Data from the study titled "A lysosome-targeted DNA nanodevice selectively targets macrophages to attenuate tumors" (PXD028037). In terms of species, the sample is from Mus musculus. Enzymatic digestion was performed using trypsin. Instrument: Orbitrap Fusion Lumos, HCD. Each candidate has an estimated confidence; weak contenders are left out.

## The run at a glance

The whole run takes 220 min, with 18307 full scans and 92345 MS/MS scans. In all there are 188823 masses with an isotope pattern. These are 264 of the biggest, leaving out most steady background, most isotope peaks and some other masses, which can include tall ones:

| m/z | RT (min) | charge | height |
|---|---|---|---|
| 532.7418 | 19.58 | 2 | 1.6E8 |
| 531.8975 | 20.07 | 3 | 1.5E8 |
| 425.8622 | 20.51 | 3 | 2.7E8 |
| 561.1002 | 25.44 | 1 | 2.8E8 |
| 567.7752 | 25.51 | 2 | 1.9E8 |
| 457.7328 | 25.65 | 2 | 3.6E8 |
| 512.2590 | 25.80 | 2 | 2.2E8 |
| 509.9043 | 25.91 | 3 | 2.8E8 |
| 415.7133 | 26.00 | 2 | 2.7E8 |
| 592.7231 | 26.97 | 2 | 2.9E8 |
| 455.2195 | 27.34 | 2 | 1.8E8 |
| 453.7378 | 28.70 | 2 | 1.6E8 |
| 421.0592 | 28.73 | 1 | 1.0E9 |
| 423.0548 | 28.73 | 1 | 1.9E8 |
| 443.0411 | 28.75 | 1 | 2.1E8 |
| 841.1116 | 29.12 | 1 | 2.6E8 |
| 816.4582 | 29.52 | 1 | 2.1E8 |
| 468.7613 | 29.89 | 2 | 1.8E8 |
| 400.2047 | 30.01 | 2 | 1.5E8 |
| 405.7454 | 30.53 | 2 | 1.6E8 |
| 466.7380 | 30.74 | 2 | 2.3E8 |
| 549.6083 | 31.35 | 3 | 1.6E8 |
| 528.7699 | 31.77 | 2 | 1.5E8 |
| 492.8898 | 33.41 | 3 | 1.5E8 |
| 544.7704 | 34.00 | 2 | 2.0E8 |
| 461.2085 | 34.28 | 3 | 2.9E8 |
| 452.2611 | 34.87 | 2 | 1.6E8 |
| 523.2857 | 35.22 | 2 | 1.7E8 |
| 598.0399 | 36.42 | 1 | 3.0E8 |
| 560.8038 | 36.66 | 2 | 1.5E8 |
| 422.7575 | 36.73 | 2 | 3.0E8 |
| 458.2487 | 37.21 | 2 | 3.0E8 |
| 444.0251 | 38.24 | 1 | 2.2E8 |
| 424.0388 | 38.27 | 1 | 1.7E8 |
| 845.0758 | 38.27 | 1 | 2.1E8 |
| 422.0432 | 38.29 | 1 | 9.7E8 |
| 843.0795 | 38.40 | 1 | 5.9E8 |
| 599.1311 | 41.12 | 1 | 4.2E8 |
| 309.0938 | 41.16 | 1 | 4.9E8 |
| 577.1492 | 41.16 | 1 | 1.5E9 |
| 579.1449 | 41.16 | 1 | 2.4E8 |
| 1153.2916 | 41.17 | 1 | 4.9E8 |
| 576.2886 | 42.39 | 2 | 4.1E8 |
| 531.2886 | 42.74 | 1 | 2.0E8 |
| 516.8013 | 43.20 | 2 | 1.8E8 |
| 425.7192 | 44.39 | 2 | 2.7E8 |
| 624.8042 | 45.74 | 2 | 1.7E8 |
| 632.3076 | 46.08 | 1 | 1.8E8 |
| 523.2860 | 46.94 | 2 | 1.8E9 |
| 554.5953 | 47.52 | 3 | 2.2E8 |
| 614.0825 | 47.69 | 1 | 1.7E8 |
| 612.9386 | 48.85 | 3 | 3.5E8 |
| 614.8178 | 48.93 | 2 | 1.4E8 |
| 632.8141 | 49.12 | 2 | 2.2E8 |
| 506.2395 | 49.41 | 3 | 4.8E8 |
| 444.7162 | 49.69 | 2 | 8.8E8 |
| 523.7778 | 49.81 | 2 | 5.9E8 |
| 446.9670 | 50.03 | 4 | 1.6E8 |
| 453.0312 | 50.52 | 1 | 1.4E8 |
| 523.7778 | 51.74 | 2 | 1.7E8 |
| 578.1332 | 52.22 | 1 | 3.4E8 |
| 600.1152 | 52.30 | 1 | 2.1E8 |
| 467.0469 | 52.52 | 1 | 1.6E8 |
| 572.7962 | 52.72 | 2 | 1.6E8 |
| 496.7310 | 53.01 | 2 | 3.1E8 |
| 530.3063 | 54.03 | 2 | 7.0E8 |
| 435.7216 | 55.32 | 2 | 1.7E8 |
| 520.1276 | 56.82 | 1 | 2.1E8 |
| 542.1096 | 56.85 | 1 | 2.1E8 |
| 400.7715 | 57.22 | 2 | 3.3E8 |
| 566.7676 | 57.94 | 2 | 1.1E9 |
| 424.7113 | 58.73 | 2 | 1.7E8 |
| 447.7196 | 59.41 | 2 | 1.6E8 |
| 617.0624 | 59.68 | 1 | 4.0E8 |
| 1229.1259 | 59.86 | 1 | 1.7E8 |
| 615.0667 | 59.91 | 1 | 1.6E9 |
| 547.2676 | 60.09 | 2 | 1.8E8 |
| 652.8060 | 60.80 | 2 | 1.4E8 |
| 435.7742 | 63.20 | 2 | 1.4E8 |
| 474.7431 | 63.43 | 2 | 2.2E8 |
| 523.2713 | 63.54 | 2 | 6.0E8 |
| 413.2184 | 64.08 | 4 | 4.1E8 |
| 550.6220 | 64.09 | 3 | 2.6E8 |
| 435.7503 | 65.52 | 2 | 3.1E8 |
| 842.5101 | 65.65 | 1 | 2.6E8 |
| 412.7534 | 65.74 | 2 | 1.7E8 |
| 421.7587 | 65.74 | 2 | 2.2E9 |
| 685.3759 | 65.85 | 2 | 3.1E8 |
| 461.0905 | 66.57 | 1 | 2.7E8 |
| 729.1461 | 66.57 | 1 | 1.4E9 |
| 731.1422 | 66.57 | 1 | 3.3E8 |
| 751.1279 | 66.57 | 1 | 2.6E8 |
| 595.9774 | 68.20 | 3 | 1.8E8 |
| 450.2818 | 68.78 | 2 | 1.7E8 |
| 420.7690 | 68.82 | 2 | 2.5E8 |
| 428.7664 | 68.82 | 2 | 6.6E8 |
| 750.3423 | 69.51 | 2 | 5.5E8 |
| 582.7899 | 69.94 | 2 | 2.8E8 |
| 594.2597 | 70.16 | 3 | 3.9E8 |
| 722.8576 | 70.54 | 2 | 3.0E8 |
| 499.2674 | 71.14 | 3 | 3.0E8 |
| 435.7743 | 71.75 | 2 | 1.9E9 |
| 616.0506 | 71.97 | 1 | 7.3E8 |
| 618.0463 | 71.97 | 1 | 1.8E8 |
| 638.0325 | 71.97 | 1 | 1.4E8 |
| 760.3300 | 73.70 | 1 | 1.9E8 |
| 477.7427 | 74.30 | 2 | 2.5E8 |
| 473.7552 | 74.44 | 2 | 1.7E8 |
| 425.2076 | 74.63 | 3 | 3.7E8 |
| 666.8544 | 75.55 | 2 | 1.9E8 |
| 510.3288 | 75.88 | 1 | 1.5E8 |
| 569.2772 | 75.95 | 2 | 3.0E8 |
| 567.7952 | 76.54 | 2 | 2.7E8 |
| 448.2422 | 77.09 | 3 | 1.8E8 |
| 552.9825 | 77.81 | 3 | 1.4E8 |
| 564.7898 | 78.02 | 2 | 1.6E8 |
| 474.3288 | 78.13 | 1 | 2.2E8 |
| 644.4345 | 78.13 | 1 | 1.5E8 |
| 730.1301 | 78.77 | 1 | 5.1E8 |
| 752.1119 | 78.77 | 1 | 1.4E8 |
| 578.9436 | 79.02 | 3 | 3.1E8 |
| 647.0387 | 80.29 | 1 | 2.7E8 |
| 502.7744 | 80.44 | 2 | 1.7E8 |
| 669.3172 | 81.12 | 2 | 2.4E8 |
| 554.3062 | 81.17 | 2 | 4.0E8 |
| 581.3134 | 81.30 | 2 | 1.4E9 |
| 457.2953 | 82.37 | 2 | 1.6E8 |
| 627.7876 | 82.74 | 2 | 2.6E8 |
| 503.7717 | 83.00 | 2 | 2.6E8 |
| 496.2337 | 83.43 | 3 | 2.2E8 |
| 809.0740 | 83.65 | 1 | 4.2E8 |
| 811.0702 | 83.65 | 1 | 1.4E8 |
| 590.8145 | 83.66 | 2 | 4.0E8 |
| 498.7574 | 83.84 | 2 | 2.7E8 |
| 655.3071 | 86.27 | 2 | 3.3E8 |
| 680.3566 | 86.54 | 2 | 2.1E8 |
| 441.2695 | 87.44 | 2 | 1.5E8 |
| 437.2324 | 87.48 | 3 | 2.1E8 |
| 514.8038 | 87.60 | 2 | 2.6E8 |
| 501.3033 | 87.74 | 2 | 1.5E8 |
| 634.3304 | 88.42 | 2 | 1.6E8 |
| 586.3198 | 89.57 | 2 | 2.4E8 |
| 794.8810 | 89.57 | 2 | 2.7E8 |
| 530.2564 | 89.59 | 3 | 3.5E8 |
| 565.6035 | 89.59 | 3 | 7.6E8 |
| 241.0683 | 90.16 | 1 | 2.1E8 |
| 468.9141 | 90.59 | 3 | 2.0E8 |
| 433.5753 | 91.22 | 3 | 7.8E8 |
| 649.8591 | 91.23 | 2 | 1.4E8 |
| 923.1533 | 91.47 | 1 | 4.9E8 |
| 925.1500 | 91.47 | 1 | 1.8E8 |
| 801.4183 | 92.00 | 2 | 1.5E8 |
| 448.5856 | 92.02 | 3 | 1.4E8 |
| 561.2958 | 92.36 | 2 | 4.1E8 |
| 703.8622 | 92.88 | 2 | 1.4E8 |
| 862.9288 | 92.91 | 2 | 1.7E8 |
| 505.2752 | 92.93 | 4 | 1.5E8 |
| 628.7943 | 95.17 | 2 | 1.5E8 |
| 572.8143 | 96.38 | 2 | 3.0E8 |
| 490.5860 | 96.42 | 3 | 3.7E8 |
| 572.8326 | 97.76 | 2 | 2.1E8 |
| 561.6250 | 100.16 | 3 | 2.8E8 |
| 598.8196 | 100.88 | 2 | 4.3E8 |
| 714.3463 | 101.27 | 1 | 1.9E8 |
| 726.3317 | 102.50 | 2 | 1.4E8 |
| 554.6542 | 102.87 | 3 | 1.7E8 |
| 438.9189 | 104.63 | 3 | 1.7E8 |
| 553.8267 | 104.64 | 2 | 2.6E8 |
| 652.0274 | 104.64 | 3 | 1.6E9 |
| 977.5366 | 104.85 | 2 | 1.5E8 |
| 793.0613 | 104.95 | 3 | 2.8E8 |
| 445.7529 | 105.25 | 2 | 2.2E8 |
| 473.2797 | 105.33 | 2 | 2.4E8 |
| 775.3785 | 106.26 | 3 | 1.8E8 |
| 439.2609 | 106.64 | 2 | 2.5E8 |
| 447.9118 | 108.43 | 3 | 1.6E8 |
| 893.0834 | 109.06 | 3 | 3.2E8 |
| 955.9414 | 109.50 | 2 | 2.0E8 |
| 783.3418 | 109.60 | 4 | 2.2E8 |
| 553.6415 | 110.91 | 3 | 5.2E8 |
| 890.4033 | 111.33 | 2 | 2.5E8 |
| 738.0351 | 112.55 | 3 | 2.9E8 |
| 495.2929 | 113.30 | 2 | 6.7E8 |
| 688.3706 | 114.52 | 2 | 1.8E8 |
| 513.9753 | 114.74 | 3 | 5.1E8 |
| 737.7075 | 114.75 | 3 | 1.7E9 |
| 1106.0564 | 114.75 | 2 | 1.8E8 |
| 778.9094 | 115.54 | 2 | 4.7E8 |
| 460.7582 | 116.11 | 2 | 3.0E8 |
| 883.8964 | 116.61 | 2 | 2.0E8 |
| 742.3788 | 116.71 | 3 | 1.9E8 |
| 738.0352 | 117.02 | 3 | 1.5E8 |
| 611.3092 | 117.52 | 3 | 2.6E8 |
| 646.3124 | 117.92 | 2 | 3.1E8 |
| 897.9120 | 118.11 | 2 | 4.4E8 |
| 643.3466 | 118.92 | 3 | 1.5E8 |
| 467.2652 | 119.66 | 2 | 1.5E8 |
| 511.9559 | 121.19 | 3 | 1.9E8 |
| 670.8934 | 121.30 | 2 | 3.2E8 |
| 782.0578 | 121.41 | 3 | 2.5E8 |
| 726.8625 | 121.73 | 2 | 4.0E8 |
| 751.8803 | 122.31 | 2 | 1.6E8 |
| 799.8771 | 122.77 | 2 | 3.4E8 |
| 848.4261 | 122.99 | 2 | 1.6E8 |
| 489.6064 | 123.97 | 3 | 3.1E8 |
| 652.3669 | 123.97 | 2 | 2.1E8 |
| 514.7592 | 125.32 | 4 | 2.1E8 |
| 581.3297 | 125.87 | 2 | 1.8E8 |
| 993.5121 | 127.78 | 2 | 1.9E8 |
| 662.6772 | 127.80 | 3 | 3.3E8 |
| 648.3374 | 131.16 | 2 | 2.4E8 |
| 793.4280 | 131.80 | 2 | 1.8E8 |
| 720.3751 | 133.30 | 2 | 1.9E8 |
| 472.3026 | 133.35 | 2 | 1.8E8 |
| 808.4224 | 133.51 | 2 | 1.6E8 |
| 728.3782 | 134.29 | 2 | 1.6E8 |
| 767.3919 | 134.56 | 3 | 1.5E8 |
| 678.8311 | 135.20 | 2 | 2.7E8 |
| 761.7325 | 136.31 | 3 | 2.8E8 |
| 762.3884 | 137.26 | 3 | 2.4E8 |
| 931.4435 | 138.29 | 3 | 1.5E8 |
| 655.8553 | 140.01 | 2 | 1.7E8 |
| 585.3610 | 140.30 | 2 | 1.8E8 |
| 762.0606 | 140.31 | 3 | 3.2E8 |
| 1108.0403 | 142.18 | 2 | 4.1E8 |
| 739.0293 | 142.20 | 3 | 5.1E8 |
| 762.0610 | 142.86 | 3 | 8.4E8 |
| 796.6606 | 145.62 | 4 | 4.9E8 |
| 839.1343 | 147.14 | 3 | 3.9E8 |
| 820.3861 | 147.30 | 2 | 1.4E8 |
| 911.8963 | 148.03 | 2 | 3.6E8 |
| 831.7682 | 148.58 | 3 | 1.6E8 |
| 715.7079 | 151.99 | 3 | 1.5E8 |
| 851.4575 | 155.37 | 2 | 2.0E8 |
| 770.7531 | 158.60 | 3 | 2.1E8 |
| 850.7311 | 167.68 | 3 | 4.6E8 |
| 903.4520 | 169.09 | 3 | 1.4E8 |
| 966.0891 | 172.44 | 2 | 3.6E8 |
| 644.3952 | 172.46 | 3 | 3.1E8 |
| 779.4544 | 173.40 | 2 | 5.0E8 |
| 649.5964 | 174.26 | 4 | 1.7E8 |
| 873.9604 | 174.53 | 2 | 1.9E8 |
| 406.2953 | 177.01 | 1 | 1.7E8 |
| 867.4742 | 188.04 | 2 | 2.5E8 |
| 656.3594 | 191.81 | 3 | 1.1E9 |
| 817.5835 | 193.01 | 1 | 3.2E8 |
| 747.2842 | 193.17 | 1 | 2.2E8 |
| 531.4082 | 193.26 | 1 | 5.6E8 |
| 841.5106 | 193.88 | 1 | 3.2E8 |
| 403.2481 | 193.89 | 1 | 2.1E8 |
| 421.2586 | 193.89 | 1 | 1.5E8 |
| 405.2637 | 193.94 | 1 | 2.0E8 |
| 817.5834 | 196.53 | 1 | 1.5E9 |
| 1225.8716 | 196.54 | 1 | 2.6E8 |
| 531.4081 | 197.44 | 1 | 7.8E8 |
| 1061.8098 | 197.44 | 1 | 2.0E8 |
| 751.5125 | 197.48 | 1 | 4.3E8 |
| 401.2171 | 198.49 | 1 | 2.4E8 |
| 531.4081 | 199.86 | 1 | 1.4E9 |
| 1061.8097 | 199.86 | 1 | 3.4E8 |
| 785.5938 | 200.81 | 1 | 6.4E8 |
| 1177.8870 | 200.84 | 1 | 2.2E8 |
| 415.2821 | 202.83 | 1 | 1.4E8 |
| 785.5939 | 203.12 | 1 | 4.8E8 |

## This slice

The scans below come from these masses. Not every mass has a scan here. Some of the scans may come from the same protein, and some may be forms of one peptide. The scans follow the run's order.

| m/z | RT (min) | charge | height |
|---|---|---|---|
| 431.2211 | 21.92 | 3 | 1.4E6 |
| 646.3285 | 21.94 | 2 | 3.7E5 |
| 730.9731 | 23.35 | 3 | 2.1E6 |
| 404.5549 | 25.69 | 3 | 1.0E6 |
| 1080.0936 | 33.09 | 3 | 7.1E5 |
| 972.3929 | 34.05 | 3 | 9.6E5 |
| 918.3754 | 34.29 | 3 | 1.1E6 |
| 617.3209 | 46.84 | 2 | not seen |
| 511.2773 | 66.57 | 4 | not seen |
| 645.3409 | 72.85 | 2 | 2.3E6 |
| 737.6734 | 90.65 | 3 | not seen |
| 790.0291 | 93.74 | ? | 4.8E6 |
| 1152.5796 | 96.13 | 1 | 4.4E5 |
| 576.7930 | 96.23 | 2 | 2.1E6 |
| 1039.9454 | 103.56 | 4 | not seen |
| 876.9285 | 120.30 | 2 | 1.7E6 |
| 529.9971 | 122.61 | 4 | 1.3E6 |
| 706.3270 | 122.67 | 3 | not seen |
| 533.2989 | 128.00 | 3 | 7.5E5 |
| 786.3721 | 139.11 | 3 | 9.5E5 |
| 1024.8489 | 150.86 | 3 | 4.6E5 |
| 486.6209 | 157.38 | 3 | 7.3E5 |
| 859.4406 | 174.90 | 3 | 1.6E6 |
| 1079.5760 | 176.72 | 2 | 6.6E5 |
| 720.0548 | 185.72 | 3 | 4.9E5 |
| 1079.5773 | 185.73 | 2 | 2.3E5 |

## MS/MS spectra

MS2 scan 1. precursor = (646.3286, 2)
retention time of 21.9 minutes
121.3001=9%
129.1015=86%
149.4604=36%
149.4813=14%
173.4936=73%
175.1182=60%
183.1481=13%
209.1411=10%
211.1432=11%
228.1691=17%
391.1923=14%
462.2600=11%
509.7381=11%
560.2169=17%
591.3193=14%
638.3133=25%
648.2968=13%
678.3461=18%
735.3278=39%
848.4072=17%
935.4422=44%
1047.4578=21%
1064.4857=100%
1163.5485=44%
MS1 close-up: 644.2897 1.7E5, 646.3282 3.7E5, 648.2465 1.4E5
Peak identities:
m/z 175.12: y1
m/z 211.14: b2-NH3
m/z 228.17: b2
m/z 391.19: y3
m/z 648.30: y5
m/z 735.33: y6
m/z 848.41: y7
m/z 935.44: y8
m/z 1047.46: y9-NH3
m/z 1064.49: y9
m/z 1163.55: y10
Peptide call: KVESLSQESER (confidence 0.99)
Protein: Charged multivesicular body protein 7 (Chmp7, Q8R1T1)

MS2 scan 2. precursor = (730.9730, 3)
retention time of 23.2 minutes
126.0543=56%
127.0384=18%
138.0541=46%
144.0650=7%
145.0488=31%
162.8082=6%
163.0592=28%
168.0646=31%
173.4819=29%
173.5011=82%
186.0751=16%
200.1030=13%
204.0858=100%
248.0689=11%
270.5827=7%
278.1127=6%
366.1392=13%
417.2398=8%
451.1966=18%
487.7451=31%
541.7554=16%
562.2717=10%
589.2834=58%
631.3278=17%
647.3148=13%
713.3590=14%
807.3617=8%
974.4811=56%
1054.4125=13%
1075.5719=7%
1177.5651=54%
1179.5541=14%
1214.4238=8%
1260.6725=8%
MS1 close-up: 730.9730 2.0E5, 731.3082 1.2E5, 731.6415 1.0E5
Peak identities: none
Peptide call: unknown

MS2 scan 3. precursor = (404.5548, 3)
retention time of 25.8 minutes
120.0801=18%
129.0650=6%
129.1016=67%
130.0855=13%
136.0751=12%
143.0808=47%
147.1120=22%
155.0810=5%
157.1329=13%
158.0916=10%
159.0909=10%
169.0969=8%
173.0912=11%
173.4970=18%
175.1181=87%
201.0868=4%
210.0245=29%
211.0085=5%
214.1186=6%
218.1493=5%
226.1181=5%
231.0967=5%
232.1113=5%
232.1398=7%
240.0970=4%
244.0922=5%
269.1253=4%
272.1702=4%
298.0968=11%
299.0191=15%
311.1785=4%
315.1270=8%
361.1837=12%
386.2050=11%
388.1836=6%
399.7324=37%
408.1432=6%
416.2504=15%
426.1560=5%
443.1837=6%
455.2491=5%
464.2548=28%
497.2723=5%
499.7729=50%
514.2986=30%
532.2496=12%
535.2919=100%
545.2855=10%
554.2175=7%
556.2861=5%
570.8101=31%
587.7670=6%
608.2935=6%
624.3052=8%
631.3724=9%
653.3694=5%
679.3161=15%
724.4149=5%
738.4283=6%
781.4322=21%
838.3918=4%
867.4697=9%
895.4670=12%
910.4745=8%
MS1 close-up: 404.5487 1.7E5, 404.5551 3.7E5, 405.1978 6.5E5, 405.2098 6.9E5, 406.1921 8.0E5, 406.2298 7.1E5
Peak identities:
m/z 129.07: int GA
m/z 143.08: b2
m/z 158.09: y1-NH3
m/z 173.09: int AE-CO
m/z 175.12: y1
m/z 201.09: int AE
m/z 214.12: b3
m/z 399.73: y7++
m/z 455.25: y8-H2O++
m/z 464.25: y8++
m/z 497.27: y4-NH3
m/z 499.77: y9++
m/z 514.30: y4
m/z 535.29: y10++
m/z 570.81: y11++
m/z 653.37: y5-NH3
m/z 724.41: y6-NH3
m/z 781.43: y7-NH3
m/z 910.47: y8-NH3
Peptide call: AAAAEGARPLER (confidence 0.99)
Protein: Mannosyl-oligosaccharide glucosidase (Mogs, Q80UM7)

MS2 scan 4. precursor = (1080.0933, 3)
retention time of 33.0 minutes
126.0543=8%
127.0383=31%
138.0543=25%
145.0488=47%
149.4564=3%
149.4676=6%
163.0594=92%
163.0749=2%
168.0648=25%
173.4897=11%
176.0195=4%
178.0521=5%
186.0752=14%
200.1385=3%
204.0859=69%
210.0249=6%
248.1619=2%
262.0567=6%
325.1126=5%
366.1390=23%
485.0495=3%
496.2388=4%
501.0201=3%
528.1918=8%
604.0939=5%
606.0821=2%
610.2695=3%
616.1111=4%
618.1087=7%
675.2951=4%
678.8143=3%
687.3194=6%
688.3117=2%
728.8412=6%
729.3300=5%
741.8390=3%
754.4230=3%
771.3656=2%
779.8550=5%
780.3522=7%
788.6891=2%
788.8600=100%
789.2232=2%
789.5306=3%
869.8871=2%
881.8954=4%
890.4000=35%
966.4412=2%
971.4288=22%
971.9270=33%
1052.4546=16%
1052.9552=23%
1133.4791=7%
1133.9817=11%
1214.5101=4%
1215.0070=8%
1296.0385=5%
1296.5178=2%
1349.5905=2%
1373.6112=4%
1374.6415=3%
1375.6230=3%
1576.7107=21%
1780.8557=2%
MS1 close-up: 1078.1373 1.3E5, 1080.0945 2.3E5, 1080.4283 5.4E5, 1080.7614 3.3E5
Peak identities:
m/z 138.05: oxonium HexNAc fragment
m/z 168.06: oxonium HexNAc-2H2O
m/z 186.08: oxonium HexNAc-H2O
m/z 200.14: a2
m/z 204.09: oxonium HexNAc
m/z 248.16: y2
m/z 366.14: oxonium HexHexNAc
m/z 496.24: b4
m/z 528.19: oxonium Hex2HexNAc
m/z 610.27: b5
m/z 687.32: Y0++
m/z 788.86: Y1++
m/z 890.40: Y2++
m/z 966.44: b8
m/z 971.43: Y3++
m/z 971.93: Y3++ isotope
m/z 1052.45: Y4++
m/z 1052.96: Y4++ isotope
m/z 1133.48: Y5++
m/z 1133.98: Y5++ isotope
m/z 1373.61: Y0
m/z 1576.71: Y1
Peptide call: NIMHNELN[Glycan:HexNAc2Hex9]C[Carbamidomethyl]TK (confidence 0.90)
Protein: C-type lectin domain family 4 member A (Clec4a, Q9QZ15)

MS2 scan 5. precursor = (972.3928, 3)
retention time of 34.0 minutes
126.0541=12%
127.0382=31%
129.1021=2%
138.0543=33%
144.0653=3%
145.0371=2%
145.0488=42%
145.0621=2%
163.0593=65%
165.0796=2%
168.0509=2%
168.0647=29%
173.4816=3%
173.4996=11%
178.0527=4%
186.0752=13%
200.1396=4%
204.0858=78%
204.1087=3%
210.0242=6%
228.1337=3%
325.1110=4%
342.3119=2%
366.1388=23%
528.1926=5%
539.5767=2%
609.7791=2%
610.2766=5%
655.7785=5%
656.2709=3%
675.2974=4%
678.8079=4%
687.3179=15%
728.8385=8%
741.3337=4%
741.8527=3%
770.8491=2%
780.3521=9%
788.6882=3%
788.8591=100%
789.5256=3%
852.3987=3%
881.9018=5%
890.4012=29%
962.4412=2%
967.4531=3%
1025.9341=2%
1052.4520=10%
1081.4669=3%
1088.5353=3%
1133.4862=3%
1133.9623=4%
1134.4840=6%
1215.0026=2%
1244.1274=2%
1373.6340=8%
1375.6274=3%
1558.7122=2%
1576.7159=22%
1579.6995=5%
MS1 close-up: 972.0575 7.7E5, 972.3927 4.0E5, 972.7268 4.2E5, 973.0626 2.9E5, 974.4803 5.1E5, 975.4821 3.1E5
Peak identities:
m/z 129.10: y1-H2O
m/z 138.05: oxonium HexNAc fragment
m/z 144.07: oxonium HexNAc fragment
m/z 168.06: oxonium HexNAc-2H2O
m/z 186.08: oxonium HexNAc-H2O
m/z 200.14: a2
m/z 204.09: oxonium HexNAc
m/z 228.13: b2
m/z 366.14: oxonium HexHexNAc
m/z 528.19: oxonium Hex2HexNAc
m/z 610.28: b5
m/z 687.32: Y0++
m/z 788.86: Y1++
m/z 852.40: b7
m/z 890.40: Y2++
m/z 1052.45: Y4++
m/z 1133.49: Y5++
m/z 1373.63: Y0
m/z 1576.72: Y1
Peptide call: NIMHNELN[Glycan:HexNAc2Hex7]C[Carbamidomethyl]TK via the M+1 peak (confidence 0.90)
Protein: C-type lectin domain family 4 member A (Clec4a, Q9QZ15)

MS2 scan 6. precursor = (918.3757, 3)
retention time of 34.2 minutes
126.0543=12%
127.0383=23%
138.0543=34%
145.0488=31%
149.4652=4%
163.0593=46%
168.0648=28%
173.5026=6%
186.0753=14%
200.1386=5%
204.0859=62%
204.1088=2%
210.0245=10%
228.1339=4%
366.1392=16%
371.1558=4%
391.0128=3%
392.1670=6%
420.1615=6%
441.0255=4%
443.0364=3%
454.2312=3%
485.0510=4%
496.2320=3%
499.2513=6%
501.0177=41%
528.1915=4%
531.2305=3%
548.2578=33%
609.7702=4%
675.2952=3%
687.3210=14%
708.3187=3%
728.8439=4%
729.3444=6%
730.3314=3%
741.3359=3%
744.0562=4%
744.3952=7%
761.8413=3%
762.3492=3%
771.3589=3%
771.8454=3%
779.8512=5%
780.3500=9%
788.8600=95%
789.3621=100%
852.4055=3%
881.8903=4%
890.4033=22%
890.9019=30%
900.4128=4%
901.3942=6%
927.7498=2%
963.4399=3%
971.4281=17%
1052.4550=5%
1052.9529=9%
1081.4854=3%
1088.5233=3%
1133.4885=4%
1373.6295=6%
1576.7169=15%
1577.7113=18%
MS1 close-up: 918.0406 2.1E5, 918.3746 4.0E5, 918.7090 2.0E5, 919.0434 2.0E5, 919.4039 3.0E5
Peak identities:
m/z 138.05: oxonium HexNAc fragment
m/z 168.06: oxonium HexNAc-2H2O
m/z 186.08: oxonium HexNAc-H2O
m/z 200.14: a2
m/z 204.09: oxonium HexNAc
m/z 228.13: b2
m/z 366.14: oxonium HexHexNAc
m/z 496.23: b4
m/z 528.19: oxonium Hex2HexNAc
m/z 687.32: Y0++
m/z 788.86: Y1++
m/z 789.36: Y1++ isotope
m/z 852.41: b7
m/z 890.40: Y2++
m/z 890.90: Y2++ isotope
m/z 971.43: Y3++
m/z 1052.46: Y4++
m/z 1052.95: Y4++ isotope
m/z 1133.49: Y5++
m/z 1373.63: Y0
m/z 1576.72: Y1
m/z 1577.71: Y1 isotope
Peptide call: NIMHNELN[Glycan:HexNAc2Hex6]C[Carbamidomethyl]TK via the M+1 peak (confidence 0.90)
Protein: C-type lectin domain family 4 member A (Clec4a, Q9QZ15)

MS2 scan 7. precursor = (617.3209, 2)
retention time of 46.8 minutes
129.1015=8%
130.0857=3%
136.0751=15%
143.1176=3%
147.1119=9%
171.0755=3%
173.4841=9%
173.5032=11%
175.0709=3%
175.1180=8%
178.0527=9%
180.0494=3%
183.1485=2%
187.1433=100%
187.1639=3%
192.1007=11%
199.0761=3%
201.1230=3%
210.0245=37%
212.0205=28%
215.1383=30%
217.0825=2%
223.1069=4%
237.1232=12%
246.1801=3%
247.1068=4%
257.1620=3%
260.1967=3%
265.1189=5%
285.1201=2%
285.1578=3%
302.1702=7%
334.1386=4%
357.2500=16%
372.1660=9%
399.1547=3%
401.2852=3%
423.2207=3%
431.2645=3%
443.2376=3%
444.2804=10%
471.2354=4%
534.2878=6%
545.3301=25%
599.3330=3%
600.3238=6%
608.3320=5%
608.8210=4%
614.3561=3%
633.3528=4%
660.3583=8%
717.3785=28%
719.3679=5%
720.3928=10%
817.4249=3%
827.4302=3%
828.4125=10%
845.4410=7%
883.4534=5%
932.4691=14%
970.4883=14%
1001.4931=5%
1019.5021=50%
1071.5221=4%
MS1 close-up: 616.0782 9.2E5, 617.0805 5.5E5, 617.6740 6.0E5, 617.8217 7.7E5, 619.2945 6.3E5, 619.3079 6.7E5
Peak identities: none
Peptide call: no peptide assigned

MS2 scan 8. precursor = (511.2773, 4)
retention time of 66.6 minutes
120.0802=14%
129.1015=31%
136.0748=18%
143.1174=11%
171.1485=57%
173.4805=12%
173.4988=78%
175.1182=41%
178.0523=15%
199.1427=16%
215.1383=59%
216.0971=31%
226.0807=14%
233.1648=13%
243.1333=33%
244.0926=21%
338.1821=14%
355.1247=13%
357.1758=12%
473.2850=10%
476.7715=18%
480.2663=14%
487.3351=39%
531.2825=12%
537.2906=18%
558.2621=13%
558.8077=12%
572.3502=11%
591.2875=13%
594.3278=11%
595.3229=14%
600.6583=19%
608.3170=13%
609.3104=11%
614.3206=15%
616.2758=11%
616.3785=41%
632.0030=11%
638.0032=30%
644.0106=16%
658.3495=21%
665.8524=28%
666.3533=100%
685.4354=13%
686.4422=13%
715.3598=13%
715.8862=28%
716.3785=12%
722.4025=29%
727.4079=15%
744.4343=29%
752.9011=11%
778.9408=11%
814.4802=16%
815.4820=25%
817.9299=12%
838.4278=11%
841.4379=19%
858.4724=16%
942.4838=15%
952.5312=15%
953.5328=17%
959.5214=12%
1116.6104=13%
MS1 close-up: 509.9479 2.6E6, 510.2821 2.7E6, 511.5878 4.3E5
Peak identities:
m/z 175.12: y1
m/z 215.14: a2
m/z 243.13: b2
m/z 357.18: b3
m/z 480.27: y8++
m/z 487.34: y4
m/z 537.29: y9++
m/z 600.66: y15+++
m/z 616.38: y5
m/z 658.35: y11++
m/z 722.40: y12++
m/z 744.43: y6
m/z 778.94: y13++
m/z 838.43: b7-H2O
m/z 858.47: y7
m/z 959.52: y8
Peptide call: IENELKEINTNQEALKR (confidence 0.99)
Protein: V-type proton ATPase 116 kDa subunit a 1 (Atp6v0a1, Q9Z1G4)
Another precursor seems to contribute: VVSQYHELVVQAR, charge 3, m/z 509.95; its peaks: b2 199.14, y4 473.29, y5 572.35, y6 685.44, y7 814.48

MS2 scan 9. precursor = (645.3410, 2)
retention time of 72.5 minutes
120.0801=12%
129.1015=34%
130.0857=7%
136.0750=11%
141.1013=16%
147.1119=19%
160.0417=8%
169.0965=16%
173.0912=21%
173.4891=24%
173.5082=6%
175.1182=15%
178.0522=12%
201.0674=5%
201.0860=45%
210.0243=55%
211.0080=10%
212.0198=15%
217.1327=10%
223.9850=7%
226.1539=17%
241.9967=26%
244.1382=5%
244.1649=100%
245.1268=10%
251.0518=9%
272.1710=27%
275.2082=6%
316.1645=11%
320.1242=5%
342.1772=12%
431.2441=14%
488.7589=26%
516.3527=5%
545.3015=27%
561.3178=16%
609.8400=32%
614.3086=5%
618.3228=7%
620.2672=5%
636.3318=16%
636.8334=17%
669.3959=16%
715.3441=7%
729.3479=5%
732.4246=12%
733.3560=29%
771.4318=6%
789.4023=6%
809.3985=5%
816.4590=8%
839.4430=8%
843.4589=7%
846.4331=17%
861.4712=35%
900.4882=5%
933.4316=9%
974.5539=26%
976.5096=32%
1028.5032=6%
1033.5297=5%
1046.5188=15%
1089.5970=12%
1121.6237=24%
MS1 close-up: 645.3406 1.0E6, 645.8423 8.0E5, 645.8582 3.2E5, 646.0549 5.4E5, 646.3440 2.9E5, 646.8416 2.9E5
Peak identities:
m/z 120.08: imm(F)
m/z 129.10: y1-H2O
m/z 130.09: y1-NH3
m/z 147.11: y1
m/z 173.09: a2
m/z 201.09: b2
m/z 226.15: y2-H2O
m/z 244.16: y2
m/z 320.12: int DGF
m/z 431.24: y8++
m/z 488.76: y9++
m/z 545.30: y10++
m/z 614.31: b6
m/z 636.33: parent-H2O++
m/z 636.83: parent-NH3++
m/z 729.35: b7
m/z 843.46: y8-H2O
m/z 861.47: y8
m/z 933.43: b9
m/z 976.51: y9
m/z 1028.50: b10-H2O
m/z 1046.52: b10
m/z 1089.60: y10
Peptide call: AELN[Deamidated]GKDGFIPK (confidence 0.99)
Protein: Growth factor receptor-bound protein 2 (Grb2, Q60631)

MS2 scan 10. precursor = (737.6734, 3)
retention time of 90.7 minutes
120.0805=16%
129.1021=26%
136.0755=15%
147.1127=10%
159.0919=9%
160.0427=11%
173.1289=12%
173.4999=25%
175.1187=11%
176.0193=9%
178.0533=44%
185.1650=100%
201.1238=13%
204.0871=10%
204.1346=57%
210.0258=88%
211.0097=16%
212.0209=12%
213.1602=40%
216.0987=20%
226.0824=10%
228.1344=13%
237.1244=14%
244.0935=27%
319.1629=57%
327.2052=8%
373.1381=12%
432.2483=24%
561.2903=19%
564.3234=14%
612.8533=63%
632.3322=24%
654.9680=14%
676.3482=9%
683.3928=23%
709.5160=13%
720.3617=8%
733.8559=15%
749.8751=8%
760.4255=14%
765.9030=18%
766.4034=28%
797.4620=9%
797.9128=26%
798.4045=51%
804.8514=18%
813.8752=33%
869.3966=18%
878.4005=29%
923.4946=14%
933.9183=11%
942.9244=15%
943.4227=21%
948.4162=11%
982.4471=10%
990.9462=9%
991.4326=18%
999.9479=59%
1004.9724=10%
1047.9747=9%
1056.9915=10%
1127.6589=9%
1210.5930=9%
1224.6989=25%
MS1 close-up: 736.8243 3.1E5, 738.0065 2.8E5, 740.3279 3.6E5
Peak identities:
m/z 129.10: y1-H2O
m/z 136.08: imm(Y)
m/z 147.11: y1
m/z 159.09: imm(W)
m/z 185.17: a2
m/z 204.13: y2
m/z 213.16: b2
m/z 216.10: int NE-CO
m/z 226.08: int NE-H2O
m/z 228.13: int LN
m/z 244.09: int NE
m/z 319.16: y3
m/z 327.21: b3
m/z 373.14: int NEE
m/z 432.25: y4
m/z 561.29: y5
m/z 632.33: y6
m/z 676.35: y11++
m/z 733.86: y12++
m/z 760.43: y7
m/z 804.85: y13-H2O++
m/z 813.88: y13++
m/z 869.40: y14-H2O++
m/z 878.40: y14++
m/z 923.49: y8
m/z 933.92: y15-H2O++
m/z 942.92: y15++
m/z 943.42: y15++ isotope
m/z 990.95: y16-H2O++
m/z 991.43: y16-NH3++
m/z 999.95: y16++
m/z 1047.97: y17-NH3++
Peptide call: VLNEEC[Carbamidomethyl]DQNWYKAELN[Deamidated]GK (confidence 0.99)
Protein: Growth factor receptor-bound protein 2 (Grb2, Q60631)

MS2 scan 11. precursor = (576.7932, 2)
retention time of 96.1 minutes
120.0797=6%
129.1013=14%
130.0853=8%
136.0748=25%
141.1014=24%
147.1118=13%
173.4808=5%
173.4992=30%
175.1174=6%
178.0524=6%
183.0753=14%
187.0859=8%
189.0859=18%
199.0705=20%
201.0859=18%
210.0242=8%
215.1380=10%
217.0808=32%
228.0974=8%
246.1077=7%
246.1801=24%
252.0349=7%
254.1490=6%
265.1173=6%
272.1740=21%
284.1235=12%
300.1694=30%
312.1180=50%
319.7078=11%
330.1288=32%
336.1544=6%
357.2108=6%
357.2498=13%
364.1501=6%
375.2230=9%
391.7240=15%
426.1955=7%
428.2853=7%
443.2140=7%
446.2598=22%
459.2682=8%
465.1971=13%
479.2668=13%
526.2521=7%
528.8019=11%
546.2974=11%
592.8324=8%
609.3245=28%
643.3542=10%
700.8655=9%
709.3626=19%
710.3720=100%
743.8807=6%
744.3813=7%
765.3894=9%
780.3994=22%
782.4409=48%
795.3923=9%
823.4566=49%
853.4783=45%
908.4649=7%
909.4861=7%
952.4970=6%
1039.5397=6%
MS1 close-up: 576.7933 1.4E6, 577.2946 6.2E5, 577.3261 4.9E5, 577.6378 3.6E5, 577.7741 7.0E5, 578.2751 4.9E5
Peak identities:
m/z 129.10: y1-H2O
m/z 130.09: y1-NH3
m/z 136.07: imm(Y)
m/z 147.11: y1
m/z 183.08: b2-H2O
m/z 189.09: int SE-CO
m/z 199.07: int SE-H2O
m/z 201.09: b2
m/z 215.14: int IT
m/z 217.08: int SE
m/z 246.18: y2
m/z 265.12: int TY
m/z 312.12: b3-H2O
m/z 330.13: b3
m/z 336.15: int TYA
m/z 357.21: y3-H2O
m/z 364.15: int YAE
m/z 375.22: y3
m/z 443.21: b4
m/z 446.26: y4
m/z 465.20: int TYAE
m/z 526.25: b5-H2O
m/z 609.32: y5
m/z 710.37: y6
m/z 823.46: y7
m/z 952.50: y8
m/z 1039.54: y9
Peptide call: [Acetyl]-ASEITYAEVK (confidence 0.99)
Protein: C-type lectin domain family 4 member A (Clec4a, Q9QZ15)

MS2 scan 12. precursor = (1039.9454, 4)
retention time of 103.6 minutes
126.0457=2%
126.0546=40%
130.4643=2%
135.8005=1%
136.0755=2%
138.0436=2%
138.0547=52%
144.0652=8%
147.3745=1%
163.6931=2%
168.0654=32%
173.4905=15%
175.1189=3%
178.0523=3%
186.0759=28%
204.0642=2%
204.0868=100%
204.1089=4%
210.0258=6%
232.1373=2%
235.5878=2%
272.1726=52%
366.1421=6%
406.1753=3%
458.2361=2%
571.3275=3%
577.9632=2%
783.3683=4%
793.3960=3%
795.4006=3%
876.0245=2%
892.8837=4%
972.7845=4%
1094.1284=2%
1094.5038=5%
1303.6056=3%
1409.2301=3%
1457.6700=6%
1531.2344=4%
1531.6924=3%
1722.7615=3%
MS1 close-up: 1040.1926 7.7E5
Peak identities: none
Peptide call: no reliable match

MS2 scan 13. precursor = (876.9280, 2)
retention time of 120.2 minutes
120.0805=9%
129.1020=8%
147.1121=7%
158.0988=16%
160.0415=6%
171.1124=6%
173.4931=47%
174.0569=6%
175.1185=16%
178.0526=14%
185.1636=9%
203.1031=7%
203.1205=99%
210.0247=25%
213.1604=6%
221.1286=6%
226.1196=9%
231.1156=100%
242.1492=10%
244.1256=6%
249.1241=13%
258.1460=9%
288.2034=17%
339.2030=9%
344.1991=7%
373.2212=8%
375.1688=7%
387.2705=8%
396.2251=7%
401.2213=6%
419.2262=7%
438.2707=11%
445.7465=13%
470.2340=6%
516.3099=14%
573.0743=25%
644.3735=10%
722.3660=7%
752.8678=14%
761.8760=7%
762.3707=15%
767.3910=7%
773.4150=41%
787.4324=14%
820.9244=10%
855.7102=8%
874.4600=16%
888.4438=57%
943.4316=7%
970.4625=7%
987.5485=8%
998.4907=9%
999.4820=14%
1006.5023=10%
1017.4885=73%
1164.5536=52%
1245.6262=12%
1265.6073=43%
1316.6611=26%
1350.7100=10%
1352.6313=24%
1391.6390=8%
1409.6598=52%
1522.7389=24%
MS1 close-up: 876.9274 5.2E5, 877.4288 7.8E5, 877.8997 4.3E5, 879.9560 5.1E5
Peak identities:
m/z 120.08: imm(F)
m/z 171.11: int LG
m/z 175.12: y1
m/z 185.16: int VL-CO
m/z 203.12: a2
m/z 213.16: int VL
m/z 221.13: int TF-CO
m/z 231.12: b2
m/z 249.12: int TF
m/z 258.15: int LGS
m/z 288.20: y2
m/z 344.20: b3
m/z 387.27: y3
m/z 401.22: b4
m/z 516.31: y4
m/z 644.37: y5
m/z 752.87: y13-H2O++
m/z 761.88: y13++
m/z 773.42: y6
m/z 888.44: y7
m/z 999.48: y8-H2O
m/z 1017.49: y8
m/z 1164.55: y9
m/z 1265.61: y10
m/z 1352.63: y11
m/z 1391.64: y12-H2O
m/z 1409.66: y12
m/z 1522.74: y13
Peptide call: MVLGSTFEDEQEVIR (confidence 0.99)
Protein: Cytochrome P450 20A1 (Cyp20a1, Q8BKE6)

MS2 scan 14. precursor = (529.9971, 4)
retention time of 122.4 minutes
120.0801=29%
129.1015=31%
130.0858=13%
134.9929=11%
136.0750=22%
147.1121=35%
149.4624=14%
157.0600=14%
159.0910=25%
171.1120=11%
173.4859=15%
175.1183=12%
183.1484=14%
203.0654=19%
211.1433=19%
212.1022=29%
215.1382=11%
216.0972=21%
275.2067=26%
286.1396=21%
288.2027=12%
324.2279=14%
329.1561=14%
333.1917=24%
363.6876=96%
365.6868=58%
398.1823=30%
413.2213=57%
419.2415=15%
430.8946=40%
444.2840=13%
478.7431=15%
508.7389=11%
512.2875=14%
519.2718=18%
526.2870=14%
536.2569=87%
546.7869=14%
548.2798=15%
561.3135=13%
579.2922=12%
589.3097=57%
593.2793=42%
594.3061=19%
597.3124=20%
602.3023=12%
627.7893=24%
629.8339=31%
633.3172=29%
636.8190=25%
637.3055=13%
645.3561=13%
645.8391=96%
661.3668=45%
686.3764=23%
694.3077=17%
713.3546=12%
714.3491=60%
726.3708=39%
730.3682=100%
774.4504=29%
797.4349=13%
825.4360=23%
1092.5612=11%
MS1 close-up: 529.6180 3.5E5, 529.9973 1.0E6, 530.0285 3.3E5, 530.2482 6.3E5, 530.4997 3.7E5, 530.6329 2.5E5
Peak identities:
m/z 120.08: imm(F)
m/z 129.10: y1-H2O
m/z 130.09: y1-NH3
m/z 147.11: y1
m/z 159.09: imm(W)
m/z 203.07: int SD
m/z 212.10: int PN
m/z 329.16: b3
m/z 333.19: y2
m/z 363.69: b6++
m/z 365.69: y5++
m/z 398.18: int PNW
m/z 413.22: b7++
m/z 478.74: b8++
m/z 519.27: y3
m/z 536.26: b9++
m/z 561.31: a5
m/z 589.31: b5
m/z 593.28: b10++
m/z 627.79: b11-H2O++
m/z 633.32: y4
m/z 694.31: b12++
m/z 726.37: b6
m/z 730.37: y5
m/z 825.44: b7
Peptide call: RGDFIHVMDNSDPNWWK (confidence 0.99)
Protein: Growth factor receptor-bound protein 2 (Grb2, Q60631)

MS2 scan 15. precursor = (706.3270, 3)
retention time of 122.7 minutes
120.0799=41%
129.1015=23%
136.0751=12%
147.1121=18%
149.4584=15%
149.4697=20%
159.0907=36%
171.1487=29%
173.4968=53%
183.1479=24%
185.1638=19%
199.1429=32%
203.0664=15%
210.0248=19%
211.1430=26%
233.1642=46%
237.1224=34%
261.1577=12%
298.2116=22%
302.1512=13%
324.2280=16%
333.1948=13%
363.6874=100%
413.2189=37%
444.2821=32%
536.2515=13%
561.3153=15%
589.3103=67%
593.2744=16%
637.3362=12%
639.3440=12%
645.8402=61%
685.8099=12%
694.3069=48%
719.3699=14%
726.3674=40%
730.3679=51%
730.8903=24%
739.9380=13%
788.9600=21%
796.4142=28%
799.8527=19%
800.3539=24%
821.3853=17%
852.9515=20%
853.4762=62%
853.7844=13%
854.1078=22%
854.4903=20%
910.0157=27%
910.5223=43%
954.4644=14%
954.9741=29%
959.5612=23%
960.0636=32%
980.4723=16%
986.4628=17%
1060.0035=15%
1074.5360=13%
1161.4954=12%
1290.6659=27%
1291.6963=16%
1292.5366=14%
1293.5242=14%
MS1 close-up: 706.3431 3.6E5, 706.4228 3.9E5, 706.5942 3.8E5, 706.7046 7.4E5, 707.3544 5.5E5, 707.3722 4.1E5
The same neutral mass as scan 14, in a different charge state and at about the same time. Recurring here: that scan's b6++, b7++, b9++, b10++, b12++, y1, y2 and y5.
Peak identities:
m/z 120.08: imm(F)
m/z 129.10: y1-H2O
m/z 147.11: y1
m/z 159.09: imm(W)
m/z 333.19: y2
m/z 363.69: b6++
m/z 413.22: b7++
m/z 536.25: b9++
m/z 561.32: a5
m/z 589.31: b5
m/z 593.27: b10++
m/z 694.31: b12++
m/z 726.37: b6
m/z 730.37: y5
m/z 799.85: b14++
m/z 800.35: b14++ isotope
m/z 821.39: y13++
m/z 1161.50: y9
m/z 1292.54: y10
Peptide call: RGDFIHVMDNSDPNWWK (confidence 0.99)
Protein: Growth factor receptor-bound protein 2 (Grb2, Q60631)

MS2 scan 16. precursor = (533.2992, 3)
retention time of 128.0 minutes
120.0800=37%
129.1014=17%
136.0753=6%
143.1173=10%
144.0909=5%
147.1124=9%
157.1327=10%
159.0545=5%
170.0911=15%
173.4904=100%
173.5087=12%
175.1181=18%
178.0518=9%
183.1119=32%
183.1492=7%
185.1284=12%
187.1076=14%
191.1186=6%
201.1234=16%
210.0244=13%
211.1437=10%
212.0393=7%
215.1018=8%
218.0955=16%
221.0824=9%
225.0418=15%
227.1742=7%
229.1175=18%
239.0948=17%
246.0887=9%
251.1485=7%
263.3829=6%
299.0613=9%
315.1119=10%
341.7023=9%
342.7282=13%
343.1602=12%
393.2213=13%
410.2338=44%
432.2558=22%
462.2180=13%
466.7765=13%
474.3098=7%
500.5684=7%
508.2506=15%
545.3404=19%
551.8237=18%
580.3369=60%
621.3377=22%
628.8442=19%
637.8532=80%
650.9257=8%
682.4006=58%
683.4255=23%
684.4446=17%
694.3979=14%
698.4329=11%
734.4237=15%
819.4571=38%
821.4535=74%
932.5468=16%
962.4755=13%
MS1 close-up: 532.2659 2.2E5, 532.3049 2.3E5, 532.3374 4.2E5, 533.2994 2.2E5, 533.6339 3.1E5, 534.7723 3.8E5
Peak identities:
m/z 175.12: y1
m/z 183.11: a2
m/z 341.70: y6++
m/z 343.16: int LDGG
m/z 410.23: y7++
m/z 432.26: y4
m/z 466.78: y8++
m/z 545.34: y5
m/z 551.82: y10++
m/z 580.34: y11++
m/z 628.84: y12-H2O++
m/z 637.85: y12++
m/z 682.40: y6
m/z 694.40: y13++
m/z 819.46: y7
m/z 932.55: y8
Peptide call: [Gln->pyro-Glu]-QVLDGGIIHHISGLR (confidence 0.99)
Protein: Microtubule-actin cross-linking factor 1, isoforms 1/2/3/4 (Macf1, Q9QXZ0)

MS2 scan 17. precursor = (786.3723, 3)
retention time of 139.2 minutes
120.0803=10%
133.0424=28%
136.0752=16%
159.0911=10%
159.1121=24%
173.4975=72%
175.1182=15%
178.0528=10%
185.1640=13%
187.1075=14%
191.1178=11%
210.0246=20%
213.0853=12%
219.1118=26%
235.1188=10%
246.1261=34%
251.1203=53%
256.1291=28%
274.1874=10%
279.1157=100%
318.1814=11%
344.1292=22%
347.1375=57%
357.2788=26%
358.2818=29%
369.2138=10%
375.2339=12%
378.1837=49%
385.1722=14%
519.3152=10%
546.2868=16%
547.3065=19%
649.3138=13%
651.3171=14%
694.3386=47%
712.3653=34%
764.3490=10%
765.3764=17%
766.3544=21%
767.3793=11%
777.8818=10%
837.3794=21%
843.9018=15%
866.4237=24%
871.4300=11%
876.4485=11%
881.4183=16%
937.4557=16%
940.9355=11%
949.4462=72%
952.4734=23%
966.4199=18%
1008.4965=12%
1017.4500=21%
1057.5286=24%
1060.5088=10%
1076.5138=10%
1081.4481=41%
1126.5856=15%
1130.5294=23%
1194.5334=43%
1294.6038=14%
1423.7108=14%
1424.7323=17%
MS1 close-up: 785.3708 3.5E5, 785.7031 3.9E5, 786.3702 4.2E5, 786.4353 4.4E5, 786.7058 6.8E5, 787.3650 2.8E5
Peak identities:
m/z 133.04: imm(C(cam))
m/z 159.11: a2
m/z 187.11: b2
m/z 246.13: y4++
m/z 344.13: int PDM
m/z 347.14: b3
m/z 649.31: y6
m/z 712.37: y13++
m/z 764.35: y7
m/z 777.88: y14++
m/z 940.94: y17-NH3++
m/z 949.45: y17++
m/z 1076.51: y10
m/z 1423.71: y13
Peptide call: SVC[Carbamidomethyl]IPDMMPHIQLADSAEQSK (confidence 0.90)
Protein: Microtubule-actin cross-linking factor 1, isoforms 1/2/3/4 (Macf1, Q9QXZ0)
Another precursor seems to contribute: AFVEVNEEGTEAAAATAGMMTVR, charge 3, m/z 785.70; its peaks: y1 175.12, b2 219.11, y2 274.19, b3 318.18, y3 375.23, y6 694.34, y7 765.38, y8 866.42, y9 937.46, y10 1008.50

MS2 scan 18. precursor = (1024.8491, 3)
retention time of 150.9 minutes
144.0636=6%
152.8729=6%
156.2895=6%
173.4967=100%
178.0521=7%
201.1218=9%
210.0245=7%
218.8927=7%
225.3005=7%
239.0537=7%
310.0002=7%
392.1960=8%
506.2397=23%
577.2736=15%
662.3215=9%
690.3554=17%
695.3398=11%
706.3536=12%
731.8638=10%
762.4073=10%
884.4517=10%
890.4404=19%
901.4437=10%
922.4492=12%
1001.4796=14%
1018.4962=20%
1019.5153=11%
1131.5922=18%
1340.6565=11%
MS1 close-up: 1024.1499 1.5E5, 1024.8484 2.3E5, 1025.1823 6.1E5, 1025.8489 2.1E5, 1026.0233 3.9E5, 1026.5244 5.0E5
Peak identities:
m/z 201.12: a2
m/z 392.20: y3
m/z 506.24: y4
m/z 577.27: y5
m/z 662.32: b11-NH3++
m/z 690.36: y6
m/z 695.34: b6-H2O
m/z 706.35: b12++
m/z 890.44: y8
m/z 1001.48: y9-NH3
m/z 1018.50: y9
m/z 1019.52: b19-NH3++
m/z 1131.59: y10
m/z 1340.66: b11
Peptide call: EVEQNLERDQVASLSSGVIQEALANNMK (confidence 0.90)
Protein: Microtubule-actin cross-linking factor 1, isoforms 1/2/3/4 (Macf1, Q9QXZ0)

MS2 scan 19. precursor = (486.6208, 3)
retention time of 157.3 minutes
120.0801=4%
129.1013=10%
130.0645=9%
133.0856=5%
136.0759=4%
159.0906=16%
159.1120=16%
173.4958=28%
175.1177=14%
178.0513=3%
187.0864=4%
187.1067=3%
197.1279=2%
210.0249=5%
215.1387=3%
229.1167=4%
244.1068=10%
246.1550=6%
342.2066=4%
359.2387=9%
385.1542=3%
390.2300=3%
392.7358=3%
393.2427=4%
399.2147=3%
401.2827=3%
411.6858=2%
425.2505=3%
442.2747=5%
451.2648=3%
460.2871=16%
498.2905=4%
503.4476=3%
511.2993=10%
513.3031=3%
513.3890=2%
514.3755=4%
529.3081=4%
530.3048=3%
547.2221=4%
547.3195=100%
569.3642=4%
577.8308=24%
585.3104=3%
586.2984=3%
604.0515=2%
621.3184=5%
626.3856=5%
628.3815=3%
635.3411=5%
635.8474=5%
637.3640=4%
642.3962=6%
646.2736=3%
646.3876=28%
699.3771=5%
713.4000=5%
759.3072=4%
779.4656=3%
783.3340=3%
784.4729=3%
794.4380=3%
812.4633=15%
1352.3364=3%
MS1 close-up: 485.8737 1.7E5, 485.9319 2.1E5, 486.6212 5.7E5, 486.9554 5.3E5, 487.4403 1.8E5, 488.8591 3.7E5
Peak identities:
m/z 159.09: imm(W)
m/z 159.11: int VS-CO
m/z 175.12: y1
m/z 187.11: int VS
m/z 197.13: int TL-H2O
m/z 215.14: int TL
m/z 229.12: int DL
m/z 244.11: int GW
m/z 246.16: y2
m/z 359.24: y3
m/z 442.27: y4-H2O
m/z 460.29: y4
m/z 529.31: y5-H2O
m/z 547.32: y5
m/z 569.36: b5
m/z 626.39: b6
m/z 628.38: y6-H2O
m/z 646.39: y6
m/z 784.47: a7
m/z 812.46: b7
Peptide call: VKDLLGWVSTLAR (confidence 0.99)
Protein: Microtubule-actin cross-linking factor 1, isoforms 1/2/3/4 (Macf1, Q9QXZ0)

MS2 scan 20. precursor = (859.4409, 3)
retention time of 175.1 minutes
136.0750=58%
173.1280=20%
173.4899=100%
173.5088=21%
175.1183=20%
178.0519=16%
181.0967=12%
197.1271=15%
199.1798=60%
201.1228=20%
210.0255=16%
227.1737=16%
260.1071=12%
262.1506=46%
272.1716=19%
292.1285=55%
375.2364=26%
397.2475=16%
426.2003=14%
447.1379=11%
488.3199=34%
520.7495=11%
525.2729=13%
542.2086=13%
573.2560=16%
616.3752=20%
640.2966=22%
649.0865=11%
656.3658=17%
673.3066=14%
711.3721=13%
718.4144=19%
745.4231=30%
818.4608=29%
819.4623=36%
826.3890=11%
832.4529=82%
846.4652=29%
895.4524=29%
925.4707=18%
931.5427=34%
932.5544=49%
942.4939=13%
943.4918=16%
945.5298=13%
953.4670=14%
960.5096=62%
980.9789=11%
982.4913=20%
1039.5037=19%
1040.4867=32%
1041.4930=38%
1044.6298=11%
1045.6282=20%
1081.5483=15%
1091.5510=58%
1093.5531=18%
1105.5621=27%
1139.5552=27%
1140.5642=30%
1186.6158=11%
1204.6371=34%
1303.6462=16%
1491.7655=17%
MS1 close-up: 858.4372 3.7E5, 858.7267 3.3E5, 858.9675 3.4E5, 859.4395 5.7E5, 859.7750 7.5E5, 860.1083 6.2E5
Peak identities:
m/z 136.08: imm(Y)
m/z 175.12: y1
m/z 262.15: y2
m/z 375.24: y3
m/z 426.20: int PVND
m/z 488.32: y4
m/z 616.38: y5
m/z 640.30: int PVNDVD
m/z 711.37: b7
m/z 745.42: y6
m/z 826.39: b8
m/z 832.45: y7
m/z 925.47: b9
m/z 942.49: y8-H2O
m/z 943.49: y8-NH3
m/z 960.51: y8
m/z 982.49: b10
m/z 1081.55: b11
m/z 1091.55: y9
m/z 1186.62: y10-H2O
m/z 1204.64: y10
Peptide call: VSPVNDVDVGVYQLMQSEQLLSR (confidence 0.99)
Protein: Charged multivesicular body protein 7 (Chmp7, Q8R1T1)

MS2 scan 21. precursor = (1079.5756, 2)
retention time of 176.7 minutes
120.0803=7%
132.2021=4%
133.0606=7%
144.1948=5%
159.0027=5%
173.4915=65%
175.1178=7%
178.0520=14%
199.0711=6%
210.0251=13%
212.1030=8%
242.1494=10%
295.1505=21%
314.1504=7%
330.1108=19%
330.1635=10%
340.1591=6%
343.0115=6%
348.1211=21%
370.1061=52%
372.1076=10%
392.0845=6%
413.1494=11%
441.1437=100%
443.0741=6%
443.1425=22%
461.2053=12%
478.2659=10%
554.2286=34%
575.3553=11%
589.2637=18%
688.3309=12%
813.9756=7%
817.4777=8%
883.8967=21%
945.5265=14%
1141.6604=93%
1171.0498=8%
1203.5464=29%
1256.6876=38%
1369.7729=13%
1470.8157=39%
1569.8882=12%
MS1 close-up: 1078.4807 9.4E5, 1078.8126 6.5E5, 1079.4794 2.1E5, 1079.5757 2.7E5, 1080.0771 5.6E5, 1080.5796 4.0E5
Peak identities:
m/z 175.12: y1
m/z 330.11: b3-H2O
m/z 330.16: int SEL
m/z 348.12: b3
m/z 461.21: b4
m/z 575.36: y5
m/z 589.26: b5
m/z 688.33: b6
m/z 817.48: y7
m/z 945.53: y8
m/z 1141.66: y10
m/z 1256.69: y11
m/z 1369.77: y12
m/z 1470.82: y13
m/z 1569.89: y14
Peptide call: MSELQVTLDPVQLESSLLR (confidence 0.99)
Protein: Microtubule-actin cross-linking factor 1, isoforms 1/2/3/4 (Macf1, Q9QXZ0)

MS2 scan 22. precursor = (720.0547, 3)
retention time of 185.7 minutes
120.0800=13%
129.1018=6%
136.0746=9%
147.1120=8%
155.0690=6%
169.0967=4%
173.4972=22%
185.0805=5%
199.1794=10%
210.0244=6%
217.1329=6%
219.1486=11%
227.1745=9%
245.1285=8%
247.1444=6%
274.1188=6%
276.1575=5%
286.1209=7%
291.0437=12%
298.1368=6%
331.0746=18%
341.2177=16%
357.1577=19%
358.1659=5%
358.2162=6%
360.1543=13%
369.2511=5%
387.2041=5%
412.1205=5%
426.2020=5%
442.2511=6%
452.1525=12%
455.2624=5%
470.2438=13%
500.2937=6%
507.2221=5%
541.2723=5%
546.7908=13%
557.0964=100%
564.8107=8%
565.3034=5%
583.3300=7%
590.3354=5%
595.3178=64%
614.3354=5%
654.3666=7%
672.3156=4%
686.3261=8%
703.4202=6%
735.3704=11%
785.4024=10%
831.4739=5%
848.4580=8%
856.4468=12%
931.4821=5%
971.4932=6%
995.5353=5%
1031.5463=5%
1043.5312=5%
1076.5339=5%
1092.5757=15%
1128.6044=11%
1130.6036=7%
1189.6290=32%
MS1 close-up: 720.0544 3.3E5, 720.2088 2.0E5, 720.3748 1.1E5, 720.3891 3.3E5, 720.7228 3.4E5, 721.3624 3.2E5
Peak identities:
m/z 120.08: imm(F)
m/z 129.10: y1-H2O
m/z 147.11: y1
m/z 199.18: a2
m/z 227.17: b2
m/z 276.16: y2
m/z 286.12: int PGM
m/z 357.16: int APGM
m/z 358.22: b3
m/z 387.20: int LMAA
m/z 455.26: int IPPF
m/z 470.24: int PGMAI
m/z 500.29: b5
m/z 546.79: y9++
m/z 595.32: y10++
m/z 654.37: b7
m/z 735.37: y6
m/z 785.40: b8
m/z 848.46: y7
m/z 856.45: b9
m/z 995.54: y8
m/z 1092.58: y9
m/z 1189.63: y10
Peptide call: ILMAAPGMAIPPFIMNTLEK (confidence 0.99)
Protein: Sideroflexin-1 (Sfxn1, Q99JR1)
Another precursor seems to contribute: FVFPFDYLPAEQLC[Carbamidomethyl]IVAK, charge 3, m/z 719.71; its peaks: b2 247.14, y5 590.34, y6 703.42, y7 831.47, y10 1128.60

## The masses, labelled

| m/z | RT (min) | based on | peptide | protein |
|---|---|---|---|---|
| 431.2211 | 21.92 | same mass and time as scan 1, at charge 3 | KVESLSQESER | Chmp7 |
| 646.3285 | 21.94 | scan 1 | KVESLSQESER | Chmp7 |
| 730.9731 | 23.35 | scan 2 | unknown | - |
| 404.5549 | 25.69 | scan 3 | AAAAEGARPLER | Mogs |
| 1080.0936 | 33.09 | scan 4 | NIMHNELN[Glycan:HexNAc2Hex9]C[Carbamidomethyl]TK | Clec4a |
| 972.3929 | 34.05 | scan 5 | NIMHNELN[Glycan:HexNAc2Hex7]C[Carbamidomethyl]TK via the M+1 peak | Clec4a |
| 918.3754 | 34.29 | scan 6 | NIMHNELN[Glycan:HexNAc2Hex6]C[Carbamidomethyl]TK via the M+1 peak | Clec4a |
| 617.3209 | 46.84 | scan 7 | unknown | - |
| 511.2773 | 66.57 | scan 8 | IENELKEINTNQEALKR | Atp6v0a1 |
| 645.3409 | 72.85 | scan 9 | AELN[Deamidated]GKDGFIPK | Grb2 |
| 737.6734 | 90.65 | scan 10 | VLNEEC[Carbamidomethyl]DQNWYKAELN[Deamidated]GK | Grb2 |
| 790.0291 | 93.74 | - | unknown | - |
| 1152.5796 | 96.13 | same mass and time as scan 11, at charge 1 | [Acetyl]-ASEITYAEVK | Clec4a |
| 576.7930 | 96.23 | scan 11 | [Acetyl]-ASEITYAEVK | Clec4a |
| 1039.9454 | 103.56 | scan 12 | unknown | - |
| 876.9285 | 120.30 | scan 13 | MVLGSTFEDEQEVIR | Cyp20a1 |
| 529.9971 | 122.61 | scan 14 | RGDFIHVMDNSDPNWWK | Grb2 |
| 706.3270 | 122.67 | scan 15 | RGDFIHVMDNSDPNWWK | Grb2 |
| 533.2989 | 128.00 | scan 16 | [Gln->pyro-Glu]-QVLDGGIIHHISGLR | Macf1 |
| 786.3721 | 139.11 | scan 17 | SVC[Carbamidomethyl]IPDMMPHIQLADSAEQSK | Macf1 |
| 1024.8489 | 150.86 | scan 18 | EVEQNLERDQVASLSSGVIQEALANNMK | Macf1 |
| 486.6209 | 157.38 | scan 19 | VKDLLGWVSTLAR | Macf1 |
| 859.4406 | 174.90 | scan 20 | VSPVNDVDVGVYQLMQSEQLLSR | Chmp7 |
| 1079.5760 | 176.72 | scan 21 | MSELQVTLDPVQLESSLLR | Macf1 |
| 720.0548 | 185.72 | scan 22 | ILMAAPGMAIPPFIMNTLEK | Sfxn1 |
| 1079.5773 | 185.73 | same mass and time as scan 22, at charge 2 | ILMAAPGMAIPPFIMNTLEK | Sfxn1 |

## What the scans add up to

- Scans 1 and 20: 2 peptides of Charged multivesicular body protein 7 (Chmp7, Q8R1T1). These scans cover residues 231-264 of its 451 residues.
- Scans 4, 5, 6 and 11: 2 peptides of C-type lectin domain family 4 member A (Clec4a, Q9QZ15). These scans cover residues 2-11 and 84-94 of its 238 residues.
- Scans 9, 10, 14 and 15: 3 peptides of Growth factor receptor-bound protein 2 (Grb2, Q60631). These scans cover residues 27-50 and 179-195 of its 217 residues.
- Scans 16, 17, 18, 19 and 21: 5 peptides of Microtubule-actin cross-linking factor 1, isoforms 1/2/3/4 (Macf1, Q9QXZ0). These scans cover residues 1431-1443, 1924-1944, 2491-2505, 4092-4119 and 4890-4908 of its 7354 residues.